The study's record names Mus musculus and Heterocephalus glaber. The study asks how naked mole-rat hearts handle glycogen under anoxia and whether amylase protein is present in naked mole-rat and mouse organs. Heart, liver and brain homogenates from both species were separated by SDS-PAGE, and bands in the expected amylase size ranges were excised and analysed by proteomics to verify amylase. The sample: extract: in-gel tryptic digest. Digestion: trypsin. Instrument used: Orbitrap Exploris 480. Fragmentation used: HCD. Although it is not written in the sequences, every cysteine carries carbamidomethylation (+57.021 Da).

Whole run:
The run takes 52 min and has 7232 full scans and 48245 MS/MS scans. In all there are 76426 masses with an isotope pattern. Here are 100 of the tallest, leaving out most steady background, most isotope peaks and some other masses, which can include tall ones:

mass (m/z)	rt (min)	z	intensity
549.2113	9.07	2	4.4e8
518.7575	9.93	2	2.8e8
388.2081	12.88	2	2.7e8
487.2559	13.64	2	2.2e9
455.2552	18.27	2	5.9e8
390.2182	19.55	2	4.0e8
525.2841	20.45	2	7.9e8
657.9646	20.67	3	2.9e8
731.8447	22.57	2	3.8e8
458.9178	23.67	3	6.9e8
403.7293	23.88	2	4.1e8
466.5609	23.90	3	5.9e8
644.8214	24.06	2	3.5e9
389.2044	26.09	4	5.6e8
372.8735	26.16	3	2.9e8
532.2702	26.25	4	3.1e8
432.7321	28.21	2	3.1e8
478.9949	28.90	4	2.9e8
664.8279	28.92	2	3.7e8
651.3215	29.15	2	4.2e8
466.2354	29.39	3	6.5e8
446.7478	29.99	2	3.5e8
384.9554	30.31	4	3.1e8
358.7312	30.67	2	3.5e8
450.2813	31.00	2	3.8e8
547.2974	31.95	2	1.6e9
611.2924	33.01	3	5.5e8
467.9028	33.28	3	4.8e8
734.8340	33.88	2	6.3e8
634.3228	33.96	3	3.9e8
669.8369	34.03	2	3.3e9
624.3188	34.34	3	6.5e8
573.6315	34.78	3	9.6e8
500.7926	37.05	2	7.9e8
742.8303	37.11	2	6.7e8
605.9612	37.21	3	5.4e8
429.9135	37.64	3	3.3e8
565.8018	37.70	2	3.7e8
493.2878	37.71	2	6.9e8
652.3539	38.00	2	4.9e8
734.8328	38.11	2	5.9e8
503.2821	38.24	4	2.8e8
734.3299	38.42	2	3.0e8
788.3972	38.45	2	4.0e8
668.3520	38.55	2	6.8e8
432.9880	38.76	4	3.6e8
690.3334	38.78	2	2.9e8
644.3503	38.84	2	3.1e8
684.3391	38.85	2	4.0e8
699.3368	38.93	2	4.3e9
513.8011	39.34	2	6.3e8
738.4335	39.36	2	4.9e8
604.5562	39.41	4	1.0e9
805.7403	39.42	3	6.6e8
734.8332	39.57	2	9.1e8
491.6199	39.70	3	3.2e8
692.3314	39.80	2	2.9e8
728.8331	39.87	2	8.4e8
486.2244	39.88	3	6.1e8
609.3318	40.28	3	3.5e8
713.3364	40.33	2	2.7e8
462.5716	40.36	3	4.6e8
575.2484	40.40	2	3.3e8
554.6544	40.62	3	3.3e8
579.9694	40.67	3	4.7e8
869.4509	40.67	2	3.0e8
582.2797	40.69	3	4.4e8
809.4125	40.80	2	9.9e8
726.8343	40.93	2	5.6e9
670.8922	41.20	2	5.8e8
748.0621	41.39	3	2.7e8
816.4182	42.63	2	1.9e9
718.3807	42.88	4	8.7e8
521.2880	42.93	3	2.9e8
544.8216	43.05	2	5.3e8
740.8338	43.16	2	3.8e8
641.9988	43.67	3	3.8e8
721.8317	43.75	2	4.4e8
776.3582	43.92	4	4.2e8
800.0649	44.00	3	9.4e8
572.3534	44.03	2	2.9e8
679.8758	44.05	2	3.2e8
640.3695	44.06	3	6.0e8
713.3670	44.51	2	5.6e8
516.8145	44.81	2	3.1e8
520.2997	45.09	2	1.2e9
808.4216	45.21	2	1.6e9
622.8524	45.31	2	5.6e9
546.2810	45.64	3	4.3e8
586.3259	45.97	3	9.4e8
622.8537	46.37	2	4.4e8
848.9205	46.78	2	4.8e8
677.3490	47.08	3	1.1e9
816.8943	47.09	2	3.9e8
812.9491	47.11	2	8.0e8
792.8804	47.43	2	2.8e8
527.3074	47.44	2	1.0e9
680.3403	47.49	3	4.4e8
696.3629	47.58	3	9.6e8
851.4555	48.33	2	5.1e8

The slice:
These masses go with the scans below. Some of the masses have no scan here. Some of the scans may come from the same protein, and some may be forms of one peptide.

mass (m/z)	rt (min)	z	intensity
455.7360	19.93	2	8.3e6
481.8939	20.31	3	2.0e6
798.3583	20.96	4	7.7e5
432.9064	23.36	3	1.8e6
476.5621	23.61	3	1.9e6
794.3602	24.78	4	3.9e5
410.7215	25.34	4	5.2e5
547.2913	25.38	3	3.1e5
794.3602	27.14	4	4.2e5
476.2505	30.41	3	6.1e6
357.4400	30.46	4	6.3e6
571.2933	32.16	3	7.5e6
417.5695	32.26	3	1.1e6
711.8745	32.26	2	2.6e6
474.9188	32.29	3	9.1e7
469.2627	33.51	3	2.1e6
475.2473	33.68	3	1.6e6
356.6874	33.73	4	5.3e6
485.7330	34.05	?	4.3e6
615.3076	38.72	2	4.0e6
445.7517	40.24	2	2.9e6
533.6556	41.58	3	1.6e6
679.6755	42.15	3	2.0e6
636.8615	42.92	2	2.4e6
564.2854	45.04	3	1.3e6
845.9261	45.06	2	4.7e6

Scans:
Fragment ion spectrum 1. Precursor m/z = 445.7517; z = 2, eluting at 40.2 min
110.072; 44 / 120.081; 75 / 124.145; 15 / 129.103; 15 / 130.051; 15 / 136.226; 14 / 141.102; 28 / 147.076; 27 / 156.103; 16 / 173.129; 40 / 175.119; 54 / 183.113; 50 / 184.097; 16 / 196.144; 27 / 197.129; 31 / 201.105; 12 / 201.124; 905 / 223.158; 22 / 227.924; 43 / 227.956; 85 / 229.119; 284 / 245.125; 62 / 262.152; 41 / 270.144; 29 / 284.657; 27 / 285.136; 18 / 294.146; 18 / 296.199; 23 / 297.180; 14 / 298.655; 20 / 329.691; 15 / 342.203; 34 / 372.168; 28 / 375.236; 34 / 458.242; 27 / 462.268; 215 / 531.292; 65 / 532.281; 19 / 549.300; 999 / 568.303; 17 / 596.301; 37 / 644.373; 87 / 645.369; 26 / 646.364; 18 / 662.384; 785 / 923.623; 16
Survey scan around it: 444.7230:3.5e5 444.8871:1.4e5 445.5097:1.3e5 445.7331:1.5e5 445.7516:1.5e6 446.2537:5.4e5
What it could be:
#1 DLLSSISR, 0.99
Protein: Annexin (Anxa7, G5C7G6, Heterocephalus glaber)
Peaks accounted for: [(175.119, "y1"), (201.124, "a2"), (229.119, "b2"), (245.125, "y2-NH3"), (262.152, "y2"), (342.203, "b3"), (375.236, "y3"), (462.268, "y4"), (531.292, "y5-H2O"), (549.300, "y5"), (644.373, "y6-H2O"), (662.384, "y6")]

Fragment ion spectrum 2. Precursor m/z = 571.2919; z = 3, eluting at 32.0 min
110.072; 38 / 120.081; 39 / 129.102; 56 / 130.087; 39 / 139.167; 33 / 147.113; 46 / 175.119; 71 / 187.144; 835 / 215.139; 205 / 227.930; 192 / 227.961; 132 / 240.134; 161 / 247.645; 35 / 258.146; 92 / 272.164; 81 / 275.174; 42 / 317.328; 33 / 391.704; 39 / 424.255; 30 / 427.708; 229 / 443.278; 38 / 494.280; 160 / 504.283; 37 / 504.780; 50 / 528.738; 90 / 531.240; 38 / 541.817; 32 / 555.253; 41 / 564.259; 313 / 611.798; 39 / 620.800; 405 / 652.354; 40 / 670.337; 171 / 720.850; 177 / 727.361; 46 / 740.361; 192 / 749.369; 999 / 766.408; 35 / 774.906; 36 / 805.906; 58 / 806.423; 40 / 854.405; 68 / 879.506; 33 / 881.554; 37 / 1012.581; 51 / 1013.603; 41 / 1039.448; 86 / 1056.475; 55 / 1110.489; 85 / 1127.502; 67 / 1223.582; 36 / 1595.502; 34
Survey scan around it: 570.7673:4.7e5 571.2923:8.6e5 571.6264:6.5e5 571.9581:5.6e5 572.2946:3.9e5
What it could be:
#1 TLGTVIASDTSGDYRR, 0.99
Protein: Annexin (Anxa7, G5C7G6, Heterocephalus glaber)
Peaks accounted for: [(175.119, "y1"), (187.144, "a2"), (215.139, "b2"), (240.134, "internal GTV-H2O"), (247.645, "y3^2"), (258.146, "internal GTV"), (272.164, "b3"), (427.708, "y7^2"), (494.280, "y3"), (528.738, "y9^2"), (555.253, "y10-H2O^2"), (564.259, "y10^2"), (611.798, "y11-H2O^2"), (620.800, "y11^2"), (670.337, "y12^2"), (720.850, "y13^2"), (740.361, "y14-H2O^2"), (749.369, "y14^2"), (805.906, "y15^2"), (854.405, "y7"), (1039.448, "y9-NH3"), (1056.475, "y9"), (1110.489, "y10-NH3"), (1127.502, "y10"), (1223.582, "y11-NH3")]

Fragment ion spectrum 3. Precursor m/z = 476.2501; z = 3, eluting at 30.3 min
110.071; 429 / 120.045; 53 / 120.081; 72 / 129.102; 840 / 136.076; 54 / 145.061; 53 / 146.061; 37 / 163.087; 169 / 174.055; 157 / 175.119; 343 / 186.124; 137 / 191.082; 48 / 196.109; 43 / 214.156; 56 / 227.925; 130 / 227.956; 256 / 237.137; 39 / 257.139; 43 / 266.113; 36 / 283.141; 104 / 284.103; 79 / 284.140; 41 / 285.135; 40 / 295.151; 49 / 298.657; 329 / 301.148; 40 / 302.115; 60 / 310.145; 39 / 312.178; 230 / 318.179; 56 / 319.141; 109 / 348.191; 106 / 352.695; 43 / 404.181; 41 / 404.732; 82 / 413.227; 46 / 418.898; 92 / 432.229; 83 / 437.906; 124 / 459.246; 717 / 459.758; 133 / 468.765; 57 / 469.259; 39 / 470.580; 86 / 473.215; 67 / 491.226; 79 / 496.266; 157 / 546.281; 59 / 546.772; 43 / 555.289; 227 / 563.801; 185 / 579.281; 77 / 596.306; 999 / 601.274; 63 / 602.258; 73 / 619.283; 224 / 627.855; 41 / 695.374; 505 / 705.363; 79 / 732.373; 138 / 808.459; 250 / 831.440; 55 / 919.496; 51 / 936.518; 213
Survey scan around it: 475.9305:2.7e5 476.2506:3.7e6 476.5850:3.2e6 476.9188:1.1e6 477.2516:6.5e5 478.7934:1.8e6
What it could be:
#1 DGKW(+3.99)QIVHFHR, 0.90
Protein: Calcium/calmodulin-dependent protein kinase type II subunit alpha (Camk2a, P11798, Mus musculus)
Peaks accounted for: [(110.071, "H immonium"), (120.081, "F immonium"), (145.061, "a2"), (175.119, "y1"), (186.124, "internal GK"), (237.137, "internal VH"), (257.139, "internal HF-CO"), (283.141, "b3-H2O"), (285.135, "internal HF"), (295.151, "y2-NH3"), (298.657, "y4^2"), (301.148, "b3"), (310.145, "b5^2"), (312.178, "y2"), (319.141, "internal W(+3.99)Q"), (348.191, "y5^2"), (404.732, "y6^2"), (418.898, "y9^3"), (437.906, "y10^3"), (459.246, "y3"), (468.765, "y7^2"), (473.215, "b4-H2O"), (491.226, "b4"), (555.289, "y8-NH3^2"), (563.801, "y8^2"), (579.281, "y4-NH3"), (596.306, "y4"), (601.274, "b5-H2O"), (602.258, "b5-NH3"), (619.283, "b5"), (695.374, "y5"), (732.373, "b6"), (808.459, "y6"), (831.440, "b7"), (919.496, "y7-NH3"), (936.518, "y7")]

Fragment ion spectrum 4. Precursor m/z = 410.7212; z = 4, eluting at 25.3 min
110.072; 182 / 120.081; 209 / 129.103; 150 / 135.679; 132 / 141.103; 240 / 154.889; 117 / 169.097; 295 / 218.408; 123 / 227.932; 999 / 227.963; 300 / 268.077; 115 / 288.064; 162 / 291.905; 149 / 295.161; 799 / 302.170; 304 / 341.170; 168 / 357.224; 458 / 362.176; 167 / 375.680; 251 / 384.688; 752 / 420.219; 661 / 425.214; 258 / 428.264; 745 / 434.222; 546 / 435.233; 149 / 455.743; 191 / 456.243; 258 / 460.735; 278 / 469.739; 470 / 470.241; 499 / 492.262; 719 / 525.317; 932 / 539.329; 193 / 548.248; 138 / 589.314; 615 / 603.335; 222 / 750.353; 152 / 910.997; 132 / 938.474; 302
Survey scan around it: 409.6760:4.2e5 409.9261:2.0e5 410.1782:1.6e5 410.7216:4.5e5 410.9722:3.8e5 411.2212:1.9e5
What it could be:
#1 TGKAEHGSVALPAVM(+15.99)R, 0.90
Protein: Talin-2 (Tln2, Q71LX4, Mus musculus)
Peaks accounted for: [(110.072, "H immonium"), (141.103, "internal PA-CO"), (169.097, "internal PA"), (295.161, "y5^2"), (341.170, "b7^2"), (357.224, "y3-CH4SO"), (375.680, "b8-H2O^2"), (384.688, "b8^2"), (425.214, "b9-H2O^2"), (428.264, "y4-CH4SO"), (434.222, "b9^2"), (460.735, "b10-H2O^2"), (469.739, "b10^2"), (470.241, "b10^2 isotope"), (492.262, "y4"), (525.317, "y5-CH4SO"), (589.314, "y5"), (750.353, "b8-H2O"), (938.474, "b10")]

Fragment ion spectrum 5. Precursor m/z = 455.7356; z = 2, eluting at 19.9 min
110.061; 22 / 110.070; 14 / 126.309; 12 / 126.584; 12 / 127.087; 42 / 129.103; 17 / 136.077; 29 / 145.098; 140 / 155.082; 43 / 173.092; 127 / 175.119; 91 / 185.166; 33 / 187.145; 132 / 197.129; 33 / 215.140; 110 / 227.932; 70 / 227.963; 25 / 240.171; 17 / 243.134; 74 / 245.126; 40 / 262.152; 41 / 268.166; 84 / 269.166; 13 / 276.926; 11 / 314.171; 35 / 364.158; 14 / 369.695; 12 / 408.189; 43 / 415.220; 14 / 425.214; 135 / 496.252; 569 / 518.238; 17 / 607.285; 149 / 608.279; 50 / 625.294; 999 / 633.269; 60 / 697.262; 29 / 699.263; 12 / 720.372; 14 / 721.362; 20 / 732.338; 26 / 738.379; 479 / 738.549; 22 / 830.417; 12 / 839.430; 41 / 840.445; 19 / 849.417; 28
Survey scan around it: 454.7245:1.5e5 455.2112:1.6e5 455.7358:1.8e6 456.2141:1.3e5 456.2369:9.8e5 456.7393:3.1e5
What it could be:
#1 ATIEAYSR, 0.99
Protein: Annexin (Anxa7, G5C7G6, Heterocephalus glaber)
Peaks accounted for: [(136.077, "Y immonium"), (145.098, "a2"), (155.082, "b2-H2O"), (173.092, "b2"), (175.119, "y1"), (187.145, "internal TI-CO"), (197.129, "internal TI-H2O"), (215.140, "internal TI"), (243.134, "internal IE"), (245.126, "y2-NH3"), (262.152, "y2"), (268.166, "b3-H2O"), (314.171, "internal IEA"), (369.695, "y6^2"), (408.189, "y3-NH3"), (415.220, "b4"), (425.214, "y3"), (496.252, "y4"), (607.285, "y5-H2O"), (625.294, "y5"), (720.372, "y6-H2O"), (738.379, "y6"), (839.430, "y7")]

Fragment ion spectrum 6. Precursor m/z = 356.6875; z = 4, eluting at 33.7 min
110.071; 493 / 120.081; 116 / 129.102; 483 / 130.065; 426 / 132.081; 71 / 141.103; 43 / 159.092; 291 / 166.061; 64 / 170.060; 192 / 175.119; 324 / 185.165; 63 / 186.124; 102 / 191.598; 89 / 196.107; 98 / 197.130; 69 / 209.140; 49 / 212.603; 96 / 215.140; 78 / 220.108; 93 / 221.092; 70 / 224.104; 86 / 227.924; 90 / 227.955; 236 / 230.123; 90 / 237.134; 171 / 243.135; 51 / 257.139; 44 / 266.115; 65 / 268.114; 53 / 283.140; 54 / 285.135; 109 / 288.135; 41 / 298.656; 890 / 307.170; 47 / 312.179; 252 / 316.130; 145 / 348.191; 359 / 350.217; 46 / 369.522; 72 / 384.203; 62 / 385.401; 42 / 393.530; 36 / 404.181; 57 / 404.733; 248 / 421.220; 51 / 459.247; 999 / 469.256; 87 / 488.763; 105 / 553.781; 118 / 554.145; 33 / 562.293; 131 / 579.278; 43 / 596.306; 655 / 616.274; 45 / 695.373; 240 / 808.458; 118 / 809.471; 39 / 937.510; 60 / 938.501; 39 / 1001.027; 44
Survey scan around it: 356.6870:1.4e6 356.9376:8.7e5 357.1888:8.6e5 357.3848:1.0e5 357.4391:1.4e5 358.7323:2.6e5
Compared with scan 3, this peptide measures about 3.01 Da lighter. Recurring here: scan 3's y2, y3, y4, y4^2, y5, y5^2, y6 and y6^2. Moved by the same mass, divided by the ion's charge: scan 3's b5 to 616.274, y8^2 to 562.293.
What it could be:
#1 DGKWQ(+0.98)IVHFHR, 0.99
Protein: Calcium/calmodulin-dependent protein kinase type II subunit alpha (Camk2a, P11798, Mus musculus)
Peaks accounted for: [(110.071, "H immonium"), (120.081, "F immonium"), (159.092, "W immonium"), (175.119, "y1"), (186.124, "internal GK"), (209.140, "internal VH-CO"), (215.140, "internal Q(+0.98)I-CO"), (237.134, "internal VH"), (243.135, "internal Q(+0.98)I"), (257.139, "internal HF-CO"), (283.140, "b3-H2O"), (285.135, "internal HF"), (288.135, "internal WQ(+0.98)-CO"), (298.656, "y4^2"), (312.179, "y2"), (316.130, "internal WQ(+0.98)"), (348.191, "y5^2"), (350.217, "internal IVH"), (384.203, "internal VHF"), (404.733, "y6^2"), (459.247, "y3"), (469.256, "y7^2"), (553.781, "y8-NH3^2"), (562.293, "y8^2"), (579.278, "y4-NH3"), (596.306, "y4"), (616.274, "b5"), (695.373, "y5"), (808.458, "y6"), (937.510, "y7")]

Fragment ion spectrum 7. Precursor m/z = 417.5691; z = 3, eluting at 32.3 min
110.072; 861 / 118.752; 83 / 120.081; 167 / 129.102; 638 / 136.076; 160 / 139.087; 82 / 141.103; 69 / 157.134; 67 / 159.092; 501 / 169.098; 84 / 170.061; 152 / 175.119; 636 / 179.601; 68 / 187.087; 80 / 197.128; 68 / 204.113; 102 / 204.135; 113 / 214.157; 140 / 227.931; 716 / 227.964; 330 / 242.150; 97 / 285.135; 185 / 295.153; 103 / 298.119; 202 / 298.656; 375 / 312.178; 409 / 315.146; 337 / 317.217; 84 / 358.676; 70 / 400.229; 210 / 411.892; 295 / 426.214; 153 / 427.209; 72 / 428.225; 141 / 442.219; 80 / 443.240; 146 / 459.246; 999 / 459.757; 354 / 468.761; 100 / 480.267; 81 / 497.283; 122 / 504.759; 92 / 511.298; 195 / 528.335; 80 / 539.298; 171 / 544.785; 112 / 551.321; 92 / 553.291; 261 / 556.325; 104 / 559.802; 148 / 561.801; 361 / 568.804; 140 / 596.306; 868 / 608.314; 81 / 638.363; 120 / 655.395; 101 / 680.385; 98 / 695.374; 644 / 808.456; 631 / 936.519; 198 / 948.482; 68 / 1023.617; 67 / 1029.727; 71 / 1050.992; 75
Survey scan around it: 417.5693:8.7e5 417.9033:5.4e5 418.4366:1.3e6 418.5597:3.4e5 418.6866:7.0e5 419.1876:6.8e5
Relative to scan 6, this peptide measures about 173.04 Da lighter. Recurring here: scan 6's y1, y2, y3, y4, y4^2, y5 and y6. Shifted by that mass: that scan's b5 to 443.240 (b3 here).
What it could be:
#1 KWQIVHFHR, 0.99
Protein: Calcium/calmodulin-dependent protein kinase type II subunit alpha (Camk2a, P11798, Mus musculus)
Peaks accounted for: [(110.072, "H immonium"), (120.081, "F immonium"), (159.092, "W immonium"), (175.119, "y1"), (214.157, "internal QI-CO"), (242.150, "internal QI"), (285.135, "internal HF"), (295.153, "y2-NH3"), (298.656, "y4^2"), (312.178, "y2"), (315.146, "internal WQ"), (411.892, "precursor-NH3^3"), (426.214, "b3-NH3"), (442.219, "y3-NH3"), (443.240, "b3"), (459.246, "y3"), (468.761, "y7^2"), (539.298, "b4-NH3"), (553.291, "y8-NH3^2"), (556.325, "b4"), (561.801, "y8^2"), (596.306, "y4"), (638.363, "b5-NH3"), (655.395, "b5"), (695.374, "y5"), (808.456, "y6"), (936.519, "y7")]

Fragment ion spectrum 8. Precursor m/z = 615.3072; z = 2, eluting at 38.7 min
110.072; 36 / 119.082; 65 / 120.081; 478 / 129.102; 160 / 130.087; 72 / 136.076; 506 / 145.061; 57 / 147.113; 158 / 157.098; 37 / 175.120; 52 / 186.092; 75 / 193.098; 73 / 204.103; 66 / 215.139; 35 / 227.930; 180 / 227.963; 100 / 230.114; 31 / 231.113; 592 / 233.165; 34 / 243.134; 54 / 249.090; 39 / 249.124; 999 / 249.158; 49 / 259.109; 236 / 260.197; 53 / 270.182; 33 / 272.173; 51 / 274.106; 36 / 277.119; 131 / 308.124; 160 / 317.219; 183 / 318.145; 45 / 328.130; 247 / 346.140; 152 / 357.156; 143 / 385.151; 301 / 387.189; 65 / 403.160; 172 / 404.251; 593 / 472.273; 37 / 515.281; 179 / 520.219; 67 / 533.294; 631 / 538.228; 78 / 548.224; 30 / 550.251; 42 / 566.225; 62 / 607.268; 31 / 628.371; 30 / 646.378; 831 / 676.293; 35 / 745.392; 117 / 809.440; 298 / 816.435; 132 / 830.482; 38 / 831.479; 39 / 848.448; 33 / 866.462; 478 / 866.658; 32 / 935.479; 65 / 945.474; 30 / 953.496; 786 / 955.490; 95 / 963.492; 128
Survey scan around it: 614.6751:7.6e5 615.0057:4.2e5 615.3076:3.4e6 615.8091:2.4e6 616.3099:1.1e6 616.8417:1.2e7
What it could be:
#1 EFSGYIESGLK, 0.99
Protein: Annexin (Anxa7, G5C7G6, Heterocephalus glaber)
Peaks accounted for: [(120.081, "F immonium"), (129.102, "y1-H2O"), (130.087, "y1-NH3"), (136.076, "Y immonium"), (145.061, "internal SG"), (147.113, "y1"), (215.139, "internal IE-CO"), (243.134, "internal IE"), (249.124, "a2"), (259.109, "b2-H2O"), (260.197, "y2"), (277.119, "b2"), (308.124, "internal SGY"), (317.219, "y3"), (346.140, "b3-H2O"), (387.189, "internal IESG"), (403.160, "b4-H2O"), (404.251, "y4"), (515.281, "y5-H2O"), (533.294, "y5"), (566.225, "b5-H2O"), (628.371, "y6-H2O"), (646.378, "y6"), (809.440, "y7"), (848.448, "y8-H2O"), (866.462, "y8"), (935.479, "y9-H2O"), (953.496, "y9")]

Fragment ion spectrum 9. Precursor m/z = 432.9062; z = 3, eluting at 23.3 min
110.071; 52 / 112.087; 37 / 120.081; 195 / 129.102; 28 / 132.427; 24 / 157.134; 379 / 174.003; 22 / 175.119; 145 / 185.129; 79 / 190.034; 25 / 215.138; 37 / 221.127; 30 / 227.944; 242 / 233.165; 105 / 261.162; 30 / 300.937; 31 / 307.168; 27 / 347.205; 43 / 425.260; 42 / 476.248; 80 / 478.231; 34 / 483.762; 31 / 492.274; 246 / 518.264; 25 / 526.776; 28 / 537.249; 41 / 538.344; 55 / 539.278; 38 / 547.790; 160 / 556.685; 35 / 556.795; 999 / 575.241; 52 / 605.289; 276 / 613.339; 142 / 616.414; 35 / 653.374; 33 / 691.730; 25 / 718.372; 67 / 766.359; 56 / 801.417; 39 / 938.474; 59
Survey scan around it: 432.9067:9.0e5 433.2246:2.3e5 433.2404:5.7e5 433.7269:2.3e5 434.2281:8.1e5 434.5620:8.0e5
What it could be:
#1 AIESSRDLLHR, 0.99
Protein: Serine beta-lactamase-like protein LACTB, mitochondrial (Lactb, Q9EP89, Mus musculus)
Peaks accounted for: [(110.071, "H immonium"), (112.087, "R-NH3 immonium"), (157.134, "a2"), (175.119, "y1"), (185.129, "b2"), (261.162, "y4-NH3^2"), (425.260, "y3"), (483.762, "y8-NH3^2"), (492.274, "y8^2"), (538.344, "y4"), (547.790, "y9-H2O^2"), (556.795, "y9^2"), (613.339, "y10^2"), (653.374, "y5")]

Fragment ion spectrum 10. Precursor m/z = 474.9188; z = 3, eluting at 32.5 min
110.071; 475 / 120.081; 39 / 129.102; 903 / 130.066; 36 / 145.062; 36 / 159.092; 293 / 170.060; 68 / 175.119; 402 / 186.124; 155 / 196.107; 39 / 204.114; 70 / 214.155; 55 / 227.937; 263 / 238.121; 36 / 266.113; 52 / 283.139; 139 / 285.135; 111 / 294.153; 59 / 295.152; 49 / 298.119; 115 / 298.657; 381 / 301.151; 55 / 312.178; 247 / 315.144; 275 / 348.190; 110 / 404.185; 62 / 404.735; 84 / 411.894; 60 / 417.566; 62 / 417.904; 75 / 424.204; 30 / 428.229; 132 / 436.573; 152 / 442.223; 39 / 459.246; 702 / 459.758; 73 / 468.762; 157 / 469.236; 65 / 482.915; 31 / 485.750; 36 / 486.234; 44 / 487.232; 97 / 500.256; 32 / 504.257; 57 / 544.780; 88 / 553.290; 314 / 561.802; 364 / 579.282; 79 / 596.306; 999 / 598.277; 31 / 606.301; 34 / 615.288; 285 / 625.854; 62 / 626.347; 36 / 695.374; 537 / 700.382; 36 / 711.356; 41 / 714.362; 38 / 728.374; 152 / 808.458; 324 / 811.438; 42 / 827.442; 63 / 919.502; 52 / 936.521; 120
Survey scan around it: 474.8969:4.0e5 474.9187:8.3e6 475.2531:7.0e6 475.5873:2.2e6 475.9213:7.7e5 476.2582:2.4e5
Compared with scan 6, the neutral mass is about 0.99 Da lighter. Recurring here: that scan's y2, y3, y4, y4^2, y5, y5^2, y6 and y6^2. Shifted by that mass, divided by the ion's charge: that scan's b5 to 615.288, y7 to 936.521, y7^2 to 468.762, y8^2 to 561.802.
What it could be:
#1 DGKWQIVHFHR, 0.99
Protein: Calcium/calmodulin-dependent protein kinase type II subunit alpha (Camk2a, P11798, Mus musculus)
Peaks accounted for: [(110.071, "H immonium"), (120.081, "F immonium"), (145.062, "a2"), (159.092, "W immonium"), (175.119, "y1"), (186.124, "internal GK"), (283.139, "b3-H2O"), (285.135, "internal HF"), (295.152, "y2-NH3"), (298.657, "y4^2"), (301.151, "b3"), (312.178, "y2"), (315.144, "internal WQ"), (348.190, "y5^2"), (404.735, "y6^2"), (417.566, "y9^3"), (417.904, "y9^3 isotope"), (428.229, "internal WQI"), (436.573, "y10^3"), (442.223, "y3-NH3"), (459.246, "y3"), (468.762, "y7^2"), (487.232, "b4"), (553.290, "y8-NH3^2"), (561.802, "y8^2"), (579.282, "y4-NH3"), (596.306, "y4"), (615.288, "b5"), (625.854, "y9^2"), (695.374, "y5"), (700.382, "a6"), (728.374, "b6"), (808.458, "y6"), (827.442, "b7"), (936.521, "y7")]

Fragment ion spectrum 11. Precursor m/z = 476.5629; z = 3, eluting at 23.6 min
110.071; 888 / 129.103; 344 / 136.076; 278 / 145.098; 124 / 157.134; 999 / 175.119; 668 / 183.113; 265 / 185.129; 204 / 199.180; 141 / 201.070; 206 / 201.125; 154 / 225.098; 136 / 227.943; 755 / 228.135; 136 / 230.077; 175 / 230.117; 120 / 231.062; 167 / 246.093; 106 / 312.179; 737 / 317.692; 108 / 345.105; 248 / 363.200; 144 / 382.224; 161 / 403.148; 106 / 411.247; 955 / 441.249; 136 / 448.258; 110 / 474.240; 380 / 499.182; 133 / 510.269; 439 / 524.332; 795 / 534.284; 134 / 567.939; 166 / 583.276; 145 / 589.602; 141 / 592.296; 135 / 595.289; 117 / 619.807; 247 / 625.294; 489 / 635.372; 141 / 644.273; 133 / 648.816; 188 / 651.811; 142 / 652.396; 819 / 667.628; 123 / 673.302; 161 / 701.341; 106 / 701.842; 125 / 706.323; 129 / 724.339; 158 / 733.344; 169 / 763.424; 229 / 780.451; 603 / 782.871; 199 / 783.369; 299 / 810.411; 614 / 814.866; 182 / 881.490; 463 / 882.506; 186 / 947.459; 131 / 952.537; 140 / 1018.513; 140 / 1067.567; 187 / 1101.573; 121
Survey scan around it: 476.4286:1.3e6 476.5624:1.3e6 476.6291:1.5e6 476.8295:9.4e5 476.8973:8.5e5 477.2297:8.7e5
What it could be:
#1 MNDDATQQLVHR, 0.99
Protein: Copine-4 (Cpne4, Q8BLR2, Mus musculus)
Peaks accounted for: [(110.071, "H immonium"), (175.119, "y1"), (230.077, "internal ND"), (231.062, "internal DD"), (246.093, "b2"), (312.179, "y2"), (345.105, "internal NDD"), (403.148, "internal DDAT"), (411.247, "y3"), (441.249, "y7^2"), (524.332, "y4"), (534.284, "y9^2"), (583.276, "y10-NH3^2"), (635.372, "y5-NH3"), (648.816, "y11^2"), (652.396, "y5"), (763.424, "y6-NH3"), (780.451, "y6"), (881.490, "y7"), (952.537, "y8"), (1067.567, "y9")]
Likely also present: ALLNNSHYYHM(+15.99)AHGKDFTSR (5+, m/z 476.43): b2 185.129, y3 363.200, y4 510.269, y5 625.294, y7 810.411, y9 1018.513

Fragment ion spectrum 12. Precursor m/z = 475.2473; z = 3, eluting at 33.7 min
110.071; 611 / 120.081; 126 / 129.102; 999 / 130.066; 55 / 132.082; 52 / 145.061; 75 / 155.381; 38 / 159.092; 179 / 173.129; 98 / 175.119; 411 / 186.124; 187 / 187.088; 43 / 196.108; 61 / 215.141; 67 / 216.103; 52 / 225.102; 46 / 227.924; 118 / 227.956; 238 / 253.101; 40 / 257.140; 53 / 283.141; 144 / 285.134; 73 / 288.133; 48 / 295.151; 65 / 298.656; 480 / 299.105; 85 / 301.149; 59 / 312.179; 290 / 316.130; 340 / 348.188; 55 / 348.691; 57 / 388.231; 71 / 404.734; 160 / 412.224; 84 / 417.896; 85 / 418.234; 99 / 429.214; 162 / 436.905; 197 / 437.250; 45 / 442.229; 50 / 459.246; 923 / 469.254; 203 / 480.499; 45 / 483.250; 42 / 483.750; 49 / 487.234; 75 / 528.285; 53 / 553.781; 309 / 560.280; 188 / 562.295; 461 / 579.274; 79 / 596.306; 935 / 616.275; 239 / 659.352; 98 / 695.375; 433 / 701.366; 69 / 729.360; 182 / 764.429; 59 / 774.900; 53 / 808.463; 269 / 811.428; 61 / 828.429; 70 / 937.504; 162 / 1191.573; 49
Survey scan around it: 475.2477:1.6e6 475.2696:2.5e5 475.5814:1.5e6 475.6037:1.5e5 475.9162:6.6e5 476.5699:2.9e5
Same neutral mass as scan 6, at another charge and at about the same time. Shared peaks include scan 6's y4^2, y5, y5^2, y6, y6^2, y7, y7^2 and y8^2.
What it could be:
#1 DGKWQ(+0.98)IVHFHR, 0.99
Protein: Calcium/calmodulin-dependent protein kinase type II subunit alpha (Camk2a, P11798, Mus musculus)
Peaks accounted for: [(110.071, "H immonium"), (120.081, "F immonium"), (145.061, "a2"), (159.092, "W immonium"), (175.119, "y1"), (186.124, "internal GK"), (257.140, "internal HF-CO"), (283.141, "b3-H2O"), (285.134, "internal HF"), (288.133, "internal WQ(+0.98)-CO"), (295.151, "y2-NH3"), (298.656, "y4^2"), (301.149, "b3"), (312.179, "y2"), (316.130, "internal WQ(+0.98)"), (348.188, "y5^2"), (404.734, "y6^2"), (417.896, "y9^3"), (418.234, "y9^3 isotope"), (429.214, "internal WQ(+0.98)I"), (436.905, "y10^3"), (459.246, "y3"), (469.254, "y7^2"), (483.250, "b8^2"), (483.750, "b8^2 isotope"), (487.234, "b4"), (528.285, "internal WQ(+0.98)IV"), (553.781, "y8-NH3^2"), (562.295, "y8^2"), (579.274, "y4-NH3"), (596.306, "y4"), (616.275, "b5"), (695.375, "y5"), (701.366, "a6"), (729.360, "b6"), (808.463, "y6"), (828.429, "b7"), (937.504, "y7")]

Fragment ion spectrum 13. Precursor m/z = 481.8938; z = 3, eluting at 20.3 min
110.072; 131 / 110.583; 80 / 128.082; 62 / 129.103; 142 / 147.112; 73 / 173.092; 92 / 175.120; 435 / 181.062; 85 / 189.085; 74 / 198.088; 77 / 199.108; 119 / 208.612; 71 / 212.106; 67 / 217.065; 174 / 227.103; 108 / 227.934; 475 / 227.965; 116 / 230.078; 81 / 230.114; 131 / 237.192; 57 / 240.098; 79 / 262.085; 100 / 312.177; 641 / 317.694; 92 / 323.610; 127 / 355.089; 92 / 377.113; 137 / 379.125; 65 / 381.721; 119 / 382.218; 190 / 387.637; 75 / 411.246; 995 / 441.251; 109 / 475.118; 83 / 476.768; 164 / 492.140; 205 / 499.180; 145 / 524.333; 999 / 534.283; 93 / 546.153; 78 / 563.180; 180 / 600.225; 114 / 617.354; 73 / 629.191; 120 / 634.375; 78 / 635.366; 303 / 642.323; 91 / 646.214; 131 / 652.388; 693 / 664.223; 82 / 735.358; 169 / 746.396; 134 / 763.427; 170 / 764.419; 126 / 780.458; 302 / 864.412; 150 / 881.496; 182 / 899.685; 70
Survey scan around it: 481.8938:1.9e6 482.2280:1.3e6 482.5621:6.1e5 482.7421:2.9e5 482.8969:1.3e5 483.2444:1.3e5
Relative to scan 11, the neutral mass is about 15.99 Da heavier. Recurring here: scan 11's y1, y2, y3, y4, y5, y7, y7^2 and y9^2. Moved by the same mass: that scan's b2 to 262.085.
What it could be:
#1 M(+15.99)NDDATQQLVHR, 0.99
Protein: Copine-4 (Cpne4, Q8BLR2, Mus musculus)
Peaks accounted for: [(110.072, "H immonium"), (173.092, "internal AT"), (175.120, "y1"), (198.088, "b2-CH4SO"), (230.078, "internal ND"), (230.114, "internal TQ"), (262.085, "b2"), (312.177, "y2"), (377.113, "b3"), (382.218, "y6-NH3^2"), (411.246, "y3"), (441.251, "y7^2"), (475.118, "b4-NH3"), (476.768, "y8^2"), (492.140, "b4"), (499.180, "b5-CH4SO"), (524.333, "y4"), (534.283, "y9^2"), (546.153, "b5-NH3"), (563.180, "b5"), (600.225, "b6-CH4SO"), (635.366, "y5-NH3"), (646.214, "b6-H2O"), (652.388, "y5"), (664.223, "b6"), (763.427, "y6-NH3"), (881.496, "y7")]

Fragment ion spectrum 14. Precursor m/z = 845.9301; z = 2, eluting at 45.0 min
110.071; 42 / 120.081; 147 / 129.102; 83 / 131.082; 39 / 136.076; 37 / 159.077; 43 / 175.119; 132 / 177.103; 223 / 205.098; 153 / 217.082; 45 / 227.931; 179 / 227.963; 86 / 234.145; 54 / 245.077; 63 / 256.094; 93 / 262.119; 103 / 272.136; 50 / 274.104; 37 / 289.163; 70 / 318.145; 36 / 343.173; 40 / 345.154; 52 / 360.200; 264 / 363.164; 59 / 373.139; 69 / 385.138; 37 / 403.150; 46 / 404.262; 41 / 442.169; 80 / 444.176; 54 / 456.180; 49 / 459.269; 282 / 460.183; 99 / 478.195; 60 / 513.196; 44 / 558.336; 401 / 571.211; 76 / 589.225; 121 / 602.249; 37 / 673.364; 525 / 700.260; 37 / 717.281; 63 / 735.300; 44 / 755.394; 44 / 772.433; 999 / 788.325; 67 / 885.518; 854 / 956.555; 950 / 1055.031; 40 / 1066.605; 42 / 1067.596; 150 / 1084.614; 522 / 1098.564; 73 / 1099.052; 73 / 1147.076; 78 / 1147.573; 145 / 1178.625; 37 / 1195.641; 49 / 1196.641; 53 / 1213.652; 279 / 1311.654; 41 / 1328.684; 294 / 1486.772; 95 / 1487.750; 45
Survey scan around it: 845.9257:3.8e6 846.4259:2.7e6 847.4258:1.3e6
What it could be:
#1 GFGTDEQAIVDVVANR, 0.90
Protein: Annexin (Anxa7, G5C7G6, Heterocephalus glaber)
Peaks accounted for: [(120.081, "F immonium"), (131.082, "internal GT-CO"), (159.077, "internal GT"), (175.119, "y1"), (177.103, "a2"), (205.098, "b2"), (217.082, "internal TD"), (245.077, "internal DE"), (256.094, "internal GTD-H2O"), (262.119, "b3"), (272.136, "y2-NH3"), (274.104, "internal GTD"), (289.163, "y2"), (343.173, "y3-NH3"), (345.154, "b4-H2O"), (360.200, "y3"), (363.164, "b4"), (373.139, "internal DEQ"), (403.150, "internal GTDE"), (444.176, "internal DEQA"), (459.269, "y4"), (460.183, "b5-H2O"), (478.195, "b5"), (558.336, "y5"), (589.225, "b6-H2O"), (673.364, "y6"), (717.281, "b7-H2O"), (735.300, "b7"), (772.433, "y7"), (788.325, "b8-H2O"), (885.518, "y8"), (956.555, "y9"), (1066.605, "y10-H2O"), (1067.596, "y10-NH3"), (1084.614, "y10"), (1195.641, "y11-H2O"), (1196.641, "y11-NH3"), (1213.652, "y11"), (1311.654, "y12-NH3"), (1328.684, "y12")]

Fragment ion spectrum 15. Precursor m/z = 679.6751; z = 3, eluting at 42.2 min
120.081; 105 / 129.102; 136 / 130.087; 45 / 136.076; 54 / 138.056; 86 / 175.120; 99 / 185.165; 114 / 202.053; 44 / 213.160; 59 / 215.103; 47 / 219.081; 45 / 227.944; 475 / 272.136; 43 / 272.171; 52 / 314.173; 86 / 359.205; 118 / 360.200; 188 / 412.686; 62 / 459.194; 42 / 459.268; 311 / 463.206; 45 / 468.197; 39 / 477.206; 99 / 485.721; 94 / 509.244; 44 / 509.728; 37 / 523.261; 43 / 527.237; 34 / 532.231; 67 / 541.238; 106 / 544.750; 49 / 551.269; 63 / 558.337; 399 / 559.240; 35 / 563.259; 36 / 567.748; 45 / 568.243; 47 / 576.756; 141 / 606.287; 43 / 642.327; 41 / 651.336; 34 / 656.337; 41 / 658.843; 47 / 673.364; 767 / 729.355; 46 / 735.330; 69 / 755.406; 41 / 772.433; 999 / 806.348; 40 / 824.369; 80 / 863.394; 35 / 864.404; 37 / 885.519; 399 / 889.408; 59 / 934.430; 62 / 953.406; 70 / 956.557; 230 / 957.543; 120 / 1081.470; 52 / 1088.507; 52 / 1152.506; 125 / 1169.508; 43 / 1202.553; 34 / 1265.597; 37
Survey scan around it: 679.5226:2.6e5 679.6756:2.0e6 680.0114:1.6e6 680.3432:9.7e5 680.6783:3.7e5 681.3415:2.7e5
Compared with scan 14, this peptide measures about 346.16 Da heavier. The peaks in common include that scan's y1, y3, y4, y5, y6, y7, y8 and y9. Moved by the same mass: that scan's b2 to 551.269 (b5 here), b5 to 824.369 (b8 here), b7 to 1081.470 (b10 here).
What it could be:
#1 AM(+15.99)KGFGTDEQAIVDVVANR, 0.99
Protein: Annexin (Anxa7, G5C7G6, Heterocephalus glaber)
Peaks accounted for: [(120.081, "F immonium"), (175.120, "y1"), (185.165, "internal IV-CO"), (213.160, "internal IV"), (215.103, "internal VD"), (219.081, "b2"), (272.136, "y2-NH3"), (314.173, "internal VDV"), (360.200, "y3"), (412.686, "b8^2"), (459.268, "y4"), (468.197, "b9-H2O^2"), (477.206, "b9^2"), (532.231, "b10-H2O^2"), (541.238, "b10^2"), (551.269, "b5"), (558.337, "y5"), (567.748, "b11-H2O^2"), (568.243, "b11-NH3^2"), (576.756, "b11^2"), (656.337, "y6-NH3"), (673.364, "y6"), (755.406, "y7-NH3"), (772.433, "y7"), (806.348, "b8-H2O"), (824.369, "b8"), (885.519, "y8"), (889.408, "b9-CH4SO"), (953.406, "b9"), (956.557, "y9"), (1081.470, "b10"), (1088.507, "b11-CH4SO"), (1152.506, "b11"), (1265.597, "b12")]

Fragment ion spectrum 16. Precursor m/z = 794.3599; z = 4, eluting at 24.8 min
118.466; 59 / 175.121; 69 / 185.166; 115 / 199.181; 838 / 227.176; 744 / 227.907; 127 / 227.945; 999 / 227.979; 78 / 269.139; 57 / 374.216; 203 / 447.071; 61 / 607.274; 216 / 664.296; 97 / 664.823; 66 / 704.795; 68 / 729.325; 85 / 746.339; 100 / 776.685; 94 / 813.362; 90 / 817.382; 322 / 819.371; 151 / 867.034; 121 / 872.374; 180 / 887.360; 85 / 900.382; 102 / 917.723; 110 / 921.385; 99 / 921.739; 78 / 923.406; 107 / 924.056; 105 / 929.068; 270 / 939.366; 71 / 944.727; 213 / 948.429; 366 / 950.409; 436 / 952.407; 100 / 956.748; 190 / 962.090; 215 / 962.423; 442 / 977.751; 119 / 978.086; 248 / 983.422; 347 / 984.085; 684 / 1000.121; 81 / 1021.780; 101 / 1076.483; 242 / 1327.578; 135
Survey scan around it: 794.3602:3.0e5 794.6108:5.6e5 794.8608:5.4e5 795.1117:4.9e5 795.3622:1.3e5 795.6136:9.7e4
What it could be:
#1 LLVSM(+15.99)CQGNRDENQSVNHQMAQEDAQR, 0.90
Protein: Annexin (Anxa7, G5C7G6, Heterocephalus glaber)
Peaks accounted for: [(175.121, "y1"), (199.181, "a2"), (227.176, "b2"), (374.216, "y3"), (607.274, "y10^2"), (664.296, "y11^2"), (729.325, "y6-NH3"), (746.339, "y6"), (817.382, "y7"), (872.374, "y22^3"), (921.385, "y23^3"), (948.429, "y8"), (950.409, "y24^3"), (983.422, "y25^3"), (1076.483, "y9"), (1327.578, "y11")]

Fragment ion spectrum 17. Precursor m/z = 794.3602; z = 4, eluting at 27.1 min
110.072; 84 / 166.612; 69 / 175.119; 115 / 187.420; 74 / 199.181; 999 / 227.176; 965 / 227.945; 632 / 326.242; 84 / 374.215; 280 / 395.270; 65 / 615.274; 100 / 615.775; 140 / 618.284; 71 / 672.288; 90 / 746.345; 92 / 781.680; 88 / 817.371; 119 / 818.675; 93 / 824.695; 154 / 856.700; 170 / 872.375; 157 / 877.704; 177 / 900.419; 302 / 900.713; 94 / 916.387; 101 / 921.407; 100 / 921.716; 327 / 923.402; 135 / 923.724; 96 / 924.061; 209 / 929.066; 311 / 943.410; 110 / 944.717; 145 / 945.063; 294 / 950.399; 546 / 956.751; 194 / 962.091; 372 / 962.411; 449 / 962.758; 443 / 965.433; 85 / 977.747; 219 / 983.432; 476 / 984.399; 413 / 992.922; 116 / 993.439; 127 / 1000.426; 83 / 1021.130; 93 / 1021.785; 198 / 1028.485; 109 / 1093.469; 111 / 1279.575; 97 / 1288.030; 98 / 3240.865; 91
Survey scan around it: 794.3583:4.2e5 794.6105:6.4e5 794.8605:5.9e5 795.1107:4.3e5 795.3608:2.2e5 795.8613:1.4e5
The same precursor as scan 16, but 2 min later. A modification may sit on another residue here, which would move the fragments between the two sites. The peaks in common include that scan's b2, y1, y3, y6, y7, y24^3 and y25^3.
What it could be:
#1 LLVSMCQGNRDENQSVNHQM(+15.99)AQEDAQR, 0.90
Protein: Annexin (Anxa7, G5C7G6, Heterocephalus glaber)
Peaks accounted for: [(110.072, "H immonium"), (175.119, "y1"), (199.181, "a2"), (227.176, "b2"), (326.242, "b3"), (374.215, "y3"), (395.270, "b4-H2O"), (615.274, "y10^2"), (615.775, "y10^2 isotope"), (618.284, "y5"), (672.288, "y11^2"), (746.345, "y6"), (781.680, "y20^3"), (817.371, "y7"), (877.704, "y22^3"), (900.419, "y8-CH4SO"), (950.399, "y24^3"), (983.432, "y25^3"), (1021.130, "y26^3"), (1279.575, "y11-CH4SO")]

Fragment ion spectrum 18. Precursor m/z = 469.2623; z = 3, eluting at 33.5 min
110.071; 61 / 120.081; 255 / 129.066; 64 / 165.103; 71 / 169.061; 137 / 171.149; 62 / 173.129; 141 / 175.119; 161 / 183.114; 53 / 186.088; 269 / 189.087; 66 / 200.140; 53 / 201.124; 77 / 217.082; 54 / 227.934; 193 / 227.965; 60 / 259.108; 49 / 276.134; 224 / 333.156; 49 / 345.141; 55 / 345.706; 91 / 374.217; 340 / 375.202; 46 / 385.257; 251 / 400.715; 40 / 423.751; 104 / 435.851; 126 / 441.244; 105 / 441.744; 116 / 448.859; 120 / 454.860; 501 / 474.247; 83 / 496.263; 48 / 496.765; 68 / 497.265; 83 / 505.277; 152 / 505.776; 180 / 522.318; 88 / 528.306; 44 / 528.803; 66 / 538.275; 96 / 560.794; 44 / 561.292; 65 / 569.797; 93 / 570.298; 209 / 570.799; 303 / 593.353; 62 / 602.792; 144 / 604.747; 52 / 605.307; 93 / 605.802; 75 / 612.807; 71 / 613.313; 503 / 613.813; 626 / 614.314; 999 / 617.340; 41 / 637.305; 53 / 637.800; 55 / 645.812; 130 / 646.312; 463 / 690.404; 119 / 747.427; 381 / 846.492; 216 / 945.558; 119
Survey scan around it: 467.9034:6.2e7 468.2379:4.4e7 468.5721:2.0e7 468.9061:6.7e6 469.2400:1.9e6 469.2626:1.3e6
What it could be:
#1 GQFQVVGPAHPLR, 0.99
Protein: Myelin-oligodendrocyte glycoprotein (GW7_10279, G5AKF3, Heterocephalus glaber)
Peaks accounted for: [(110.071, "H immonium"), (120.081, "F immonium"), (169.061, "b2-NH3"), (175.119, "y1"), (186.088, "b2"), (333.156, "b3"), (345.706, "y6^2"), (374.217, "y7^2"), (375.202, "internal FQV"), (385.257, "y3"), (423.751, "y8^2"), (522.318, "y4"), (528.803, "y10-NH3^2"), (593.353, "y5"), (690.404, "y6"), (747.427, "y7"), (846.492, "y8"), (945.558, "y9")]

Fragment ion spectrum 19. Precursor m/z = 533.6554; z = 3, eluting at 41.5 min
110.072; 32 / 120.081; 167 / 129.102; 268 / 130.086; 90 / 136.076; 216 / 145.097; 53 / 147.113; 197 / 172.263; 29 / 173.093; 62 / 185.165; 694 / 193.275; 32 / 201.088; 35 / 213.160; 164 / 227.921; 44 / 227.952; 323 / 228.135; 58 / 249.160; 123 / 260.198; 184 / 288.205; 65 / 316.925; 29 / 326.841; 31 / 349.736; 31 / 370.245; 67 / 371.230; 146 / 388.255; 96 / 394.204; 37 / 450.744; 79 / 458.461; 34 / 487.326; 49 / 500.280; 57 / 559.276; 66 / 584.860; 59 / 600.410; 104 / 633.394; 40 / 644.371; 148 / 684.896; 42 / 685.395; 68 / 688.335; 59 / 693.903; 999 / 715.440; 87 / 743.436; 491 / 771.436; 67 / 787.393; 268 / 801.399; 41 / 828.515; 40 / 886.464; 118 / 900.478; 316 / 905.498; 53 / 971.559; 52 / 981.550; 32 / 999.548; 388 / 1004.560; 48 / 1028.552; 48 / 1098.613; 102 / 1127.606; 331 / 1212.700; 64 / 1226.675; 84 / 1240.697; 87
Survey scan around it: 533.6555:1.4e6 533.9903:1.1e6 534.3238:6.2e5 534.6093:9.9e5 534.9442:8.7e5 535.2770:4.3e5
What it could be:
#1 IVVSRSEIDLVQIK, 0.99
Protein: Annexin (Anxa7, G5C7G6, Heterocephalus glaber)
Peaks accounted for: [(129.102, "y1-H2O"), (130.086, "y1-NH3"), (147.113, "y1"), (185.165, "a2"), (213.160, "b2"), (228.135, "internal VQ"), (260.198, "y2"), (370.245, "y3-H2O"), (371.230, "y3-NH3"), (388.255, "y3"), (487.326, "y4"), (500.280, "b9^2"), (600.410, "y5"), (644.371, "y11^2"), (684.896, "y12-H2O^2"), (685.395, "y12-NH3^2"), (693.903, "y12^2"), (715.440, "y6"), (743.436, "y13^2"), (771.436, "b7"), (828.515, "y7"), (971.559, "a9"), (981.550, "b9-H2O"), (999.548, "b9")]

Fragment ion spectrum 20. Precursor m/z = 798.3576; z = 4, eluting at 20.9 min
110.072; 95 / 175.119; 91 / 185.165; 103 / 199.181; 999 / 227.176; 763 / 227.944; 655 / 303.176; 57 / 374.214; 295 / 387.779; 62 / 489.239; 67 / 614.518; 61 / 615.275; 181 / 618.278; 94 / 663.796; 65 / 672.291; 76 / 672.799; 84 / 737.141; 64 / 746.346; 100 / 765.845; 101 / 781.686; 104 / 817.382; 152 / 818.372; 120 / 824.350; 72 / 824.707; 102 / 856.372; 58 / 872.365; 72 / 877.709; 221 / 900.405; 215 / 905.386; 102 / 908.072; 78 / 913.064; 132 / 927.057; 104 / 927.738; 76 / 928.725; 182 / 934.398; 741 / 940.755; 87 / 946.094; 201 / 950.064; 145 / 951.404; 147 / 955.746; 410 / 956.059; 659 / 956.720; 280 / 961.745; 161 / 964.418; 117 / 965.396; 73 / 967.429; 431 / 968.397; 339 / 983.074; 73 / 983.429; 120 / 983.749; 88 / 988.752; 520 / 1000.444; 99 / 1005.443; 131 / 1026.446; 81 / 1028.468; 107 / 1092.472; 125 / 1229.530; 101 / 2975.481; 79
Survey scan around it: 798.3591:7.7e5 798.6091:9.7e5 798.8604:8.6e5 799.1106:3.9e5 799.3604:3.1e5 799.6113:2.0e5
Compared with scan 17, the neutral mass is about 15.99 Da heavier. Shared peaks include scan 17's y3, y5, y6, y7, y10^2, y11^2, y20^3 and y22^3. Moved by the same mass, divided by the ion's charge: that scan's y24^3 to 955.746, y25^3 to 988.752, y26^3 to 1026.446.
What it could be:
#1 LLVSM(+15.99)CQGNRDENQSVNHQM(+15.99)AQEDAQR, 0.99
Protein: Annexin (Anxa7, G5C7G6, Heterocephalus glaber)
Peaks accounted for: [(110.072, "H immonium"), (175.119, "y1"), (199.181, "a2"), (227.176, "b2"), (303.176, "y2"), (374.214, "y3"), (489.239, "y4"), (615.275, "y10^2"), (618.278, "y5"), (672.291, "y11^2"), (746.346, "y6"), (781.686, "y20^3"), (817.382, "y7"), (824.350, "y21^3"), (877.709, "y22^3"), (955.746, "y24^3"), (964.418, "y8"), (988.752, "y25^3"), (1026.446, "y26^3"), (1092.472, "y9"), (1229.530, "y10")]

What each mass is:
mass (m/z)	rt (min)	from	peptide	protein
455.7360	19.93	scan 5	ATIEAYSR	Anxa7
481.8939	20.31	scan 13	M(+15.99)NDDATQQLVHR	Cpne4
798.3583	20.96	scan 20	LLVSM(+15.99)CQGNRDENQSVNHQM(+15.99)AQEDAQR	Anxa7
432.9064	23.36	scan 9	AIESSRDLLHR	Lactb
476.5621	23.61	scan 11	MNDDATQQLVHR	Cpne4
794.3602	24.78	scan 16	LLVSM(+15.99)CQGNRDENQSVNHQMAQEDAQR	Anxa7
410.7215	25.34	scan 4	TGKAEHGSVALPAVM(+15.99)R	Tln2
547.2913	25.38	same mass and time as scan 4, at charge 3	TGKAEHGSVALPAVM(+15.99)R	Tln2
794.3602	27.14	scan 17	LLVSMCQGNRDENQSVNHQM(+15.99)AQEDAQR	Anxa7
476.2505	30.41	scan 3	DGKW(+3.99)QIVHFHR	Camk2a
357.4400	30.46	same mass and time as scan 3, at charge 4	DGKW(+3.99)QIVHFHR	Camk2a
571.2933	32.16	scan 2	TLGTVIASDTSGDYRR	Anxa7
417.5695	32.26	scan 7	KWQIVHFHR	Camk2a
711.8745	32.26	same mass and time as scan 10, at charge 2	DGKWQIVHFHR	Camk2a
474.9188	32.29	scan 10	DGKWQIVHFHR	Camk2a
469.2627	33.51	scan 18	GQFQVVGPAHPLR	Myelin-oligodendrocyte glycoprotein (G5AKF3)
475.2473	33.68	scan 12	DGKWQ(+0.98)IVHFHR	Camk2a
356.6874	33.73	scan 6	DGKWQ(+0.98)IVHFHR	Camk2a
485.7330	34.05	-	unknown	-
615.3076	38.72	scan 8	EFSGYIESGLK	Anxa7
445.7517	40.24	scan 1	DLLSSISR	Anxa7
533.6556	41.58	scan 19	IVVSRSEIDLVQIK	Anxa7
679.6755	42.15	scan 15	AM(+15.99)KGFGTDEQAIVDVVANR	Anxa7
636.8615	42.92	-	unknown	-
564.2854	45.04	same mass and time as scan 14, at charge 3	GFGTDEQAIVDVVANR	Anxa7
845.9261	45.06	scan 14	GFGTDEQAIVDVVANR	Anxa7

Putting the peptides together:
- Scans 1, 2, 5, 8, 14, 15, 16, 17, 19 and 20: 8 peptides of Annexin (Anxa7, G5C7G6, Heterocephalus glaber). These scans cover residues 198-216, 323-349, 379-386, 391-409, 443-456 and 466-481 of its 489 residues.
- Scans 3, 6, 7, 10 and 12: 2 peptides of Calcium/calmodulin-dependent protein kinase type II subunit alpha (Camk2a, P11798, Mus musculus). These scans cover residues 459-469 of its 478 residues.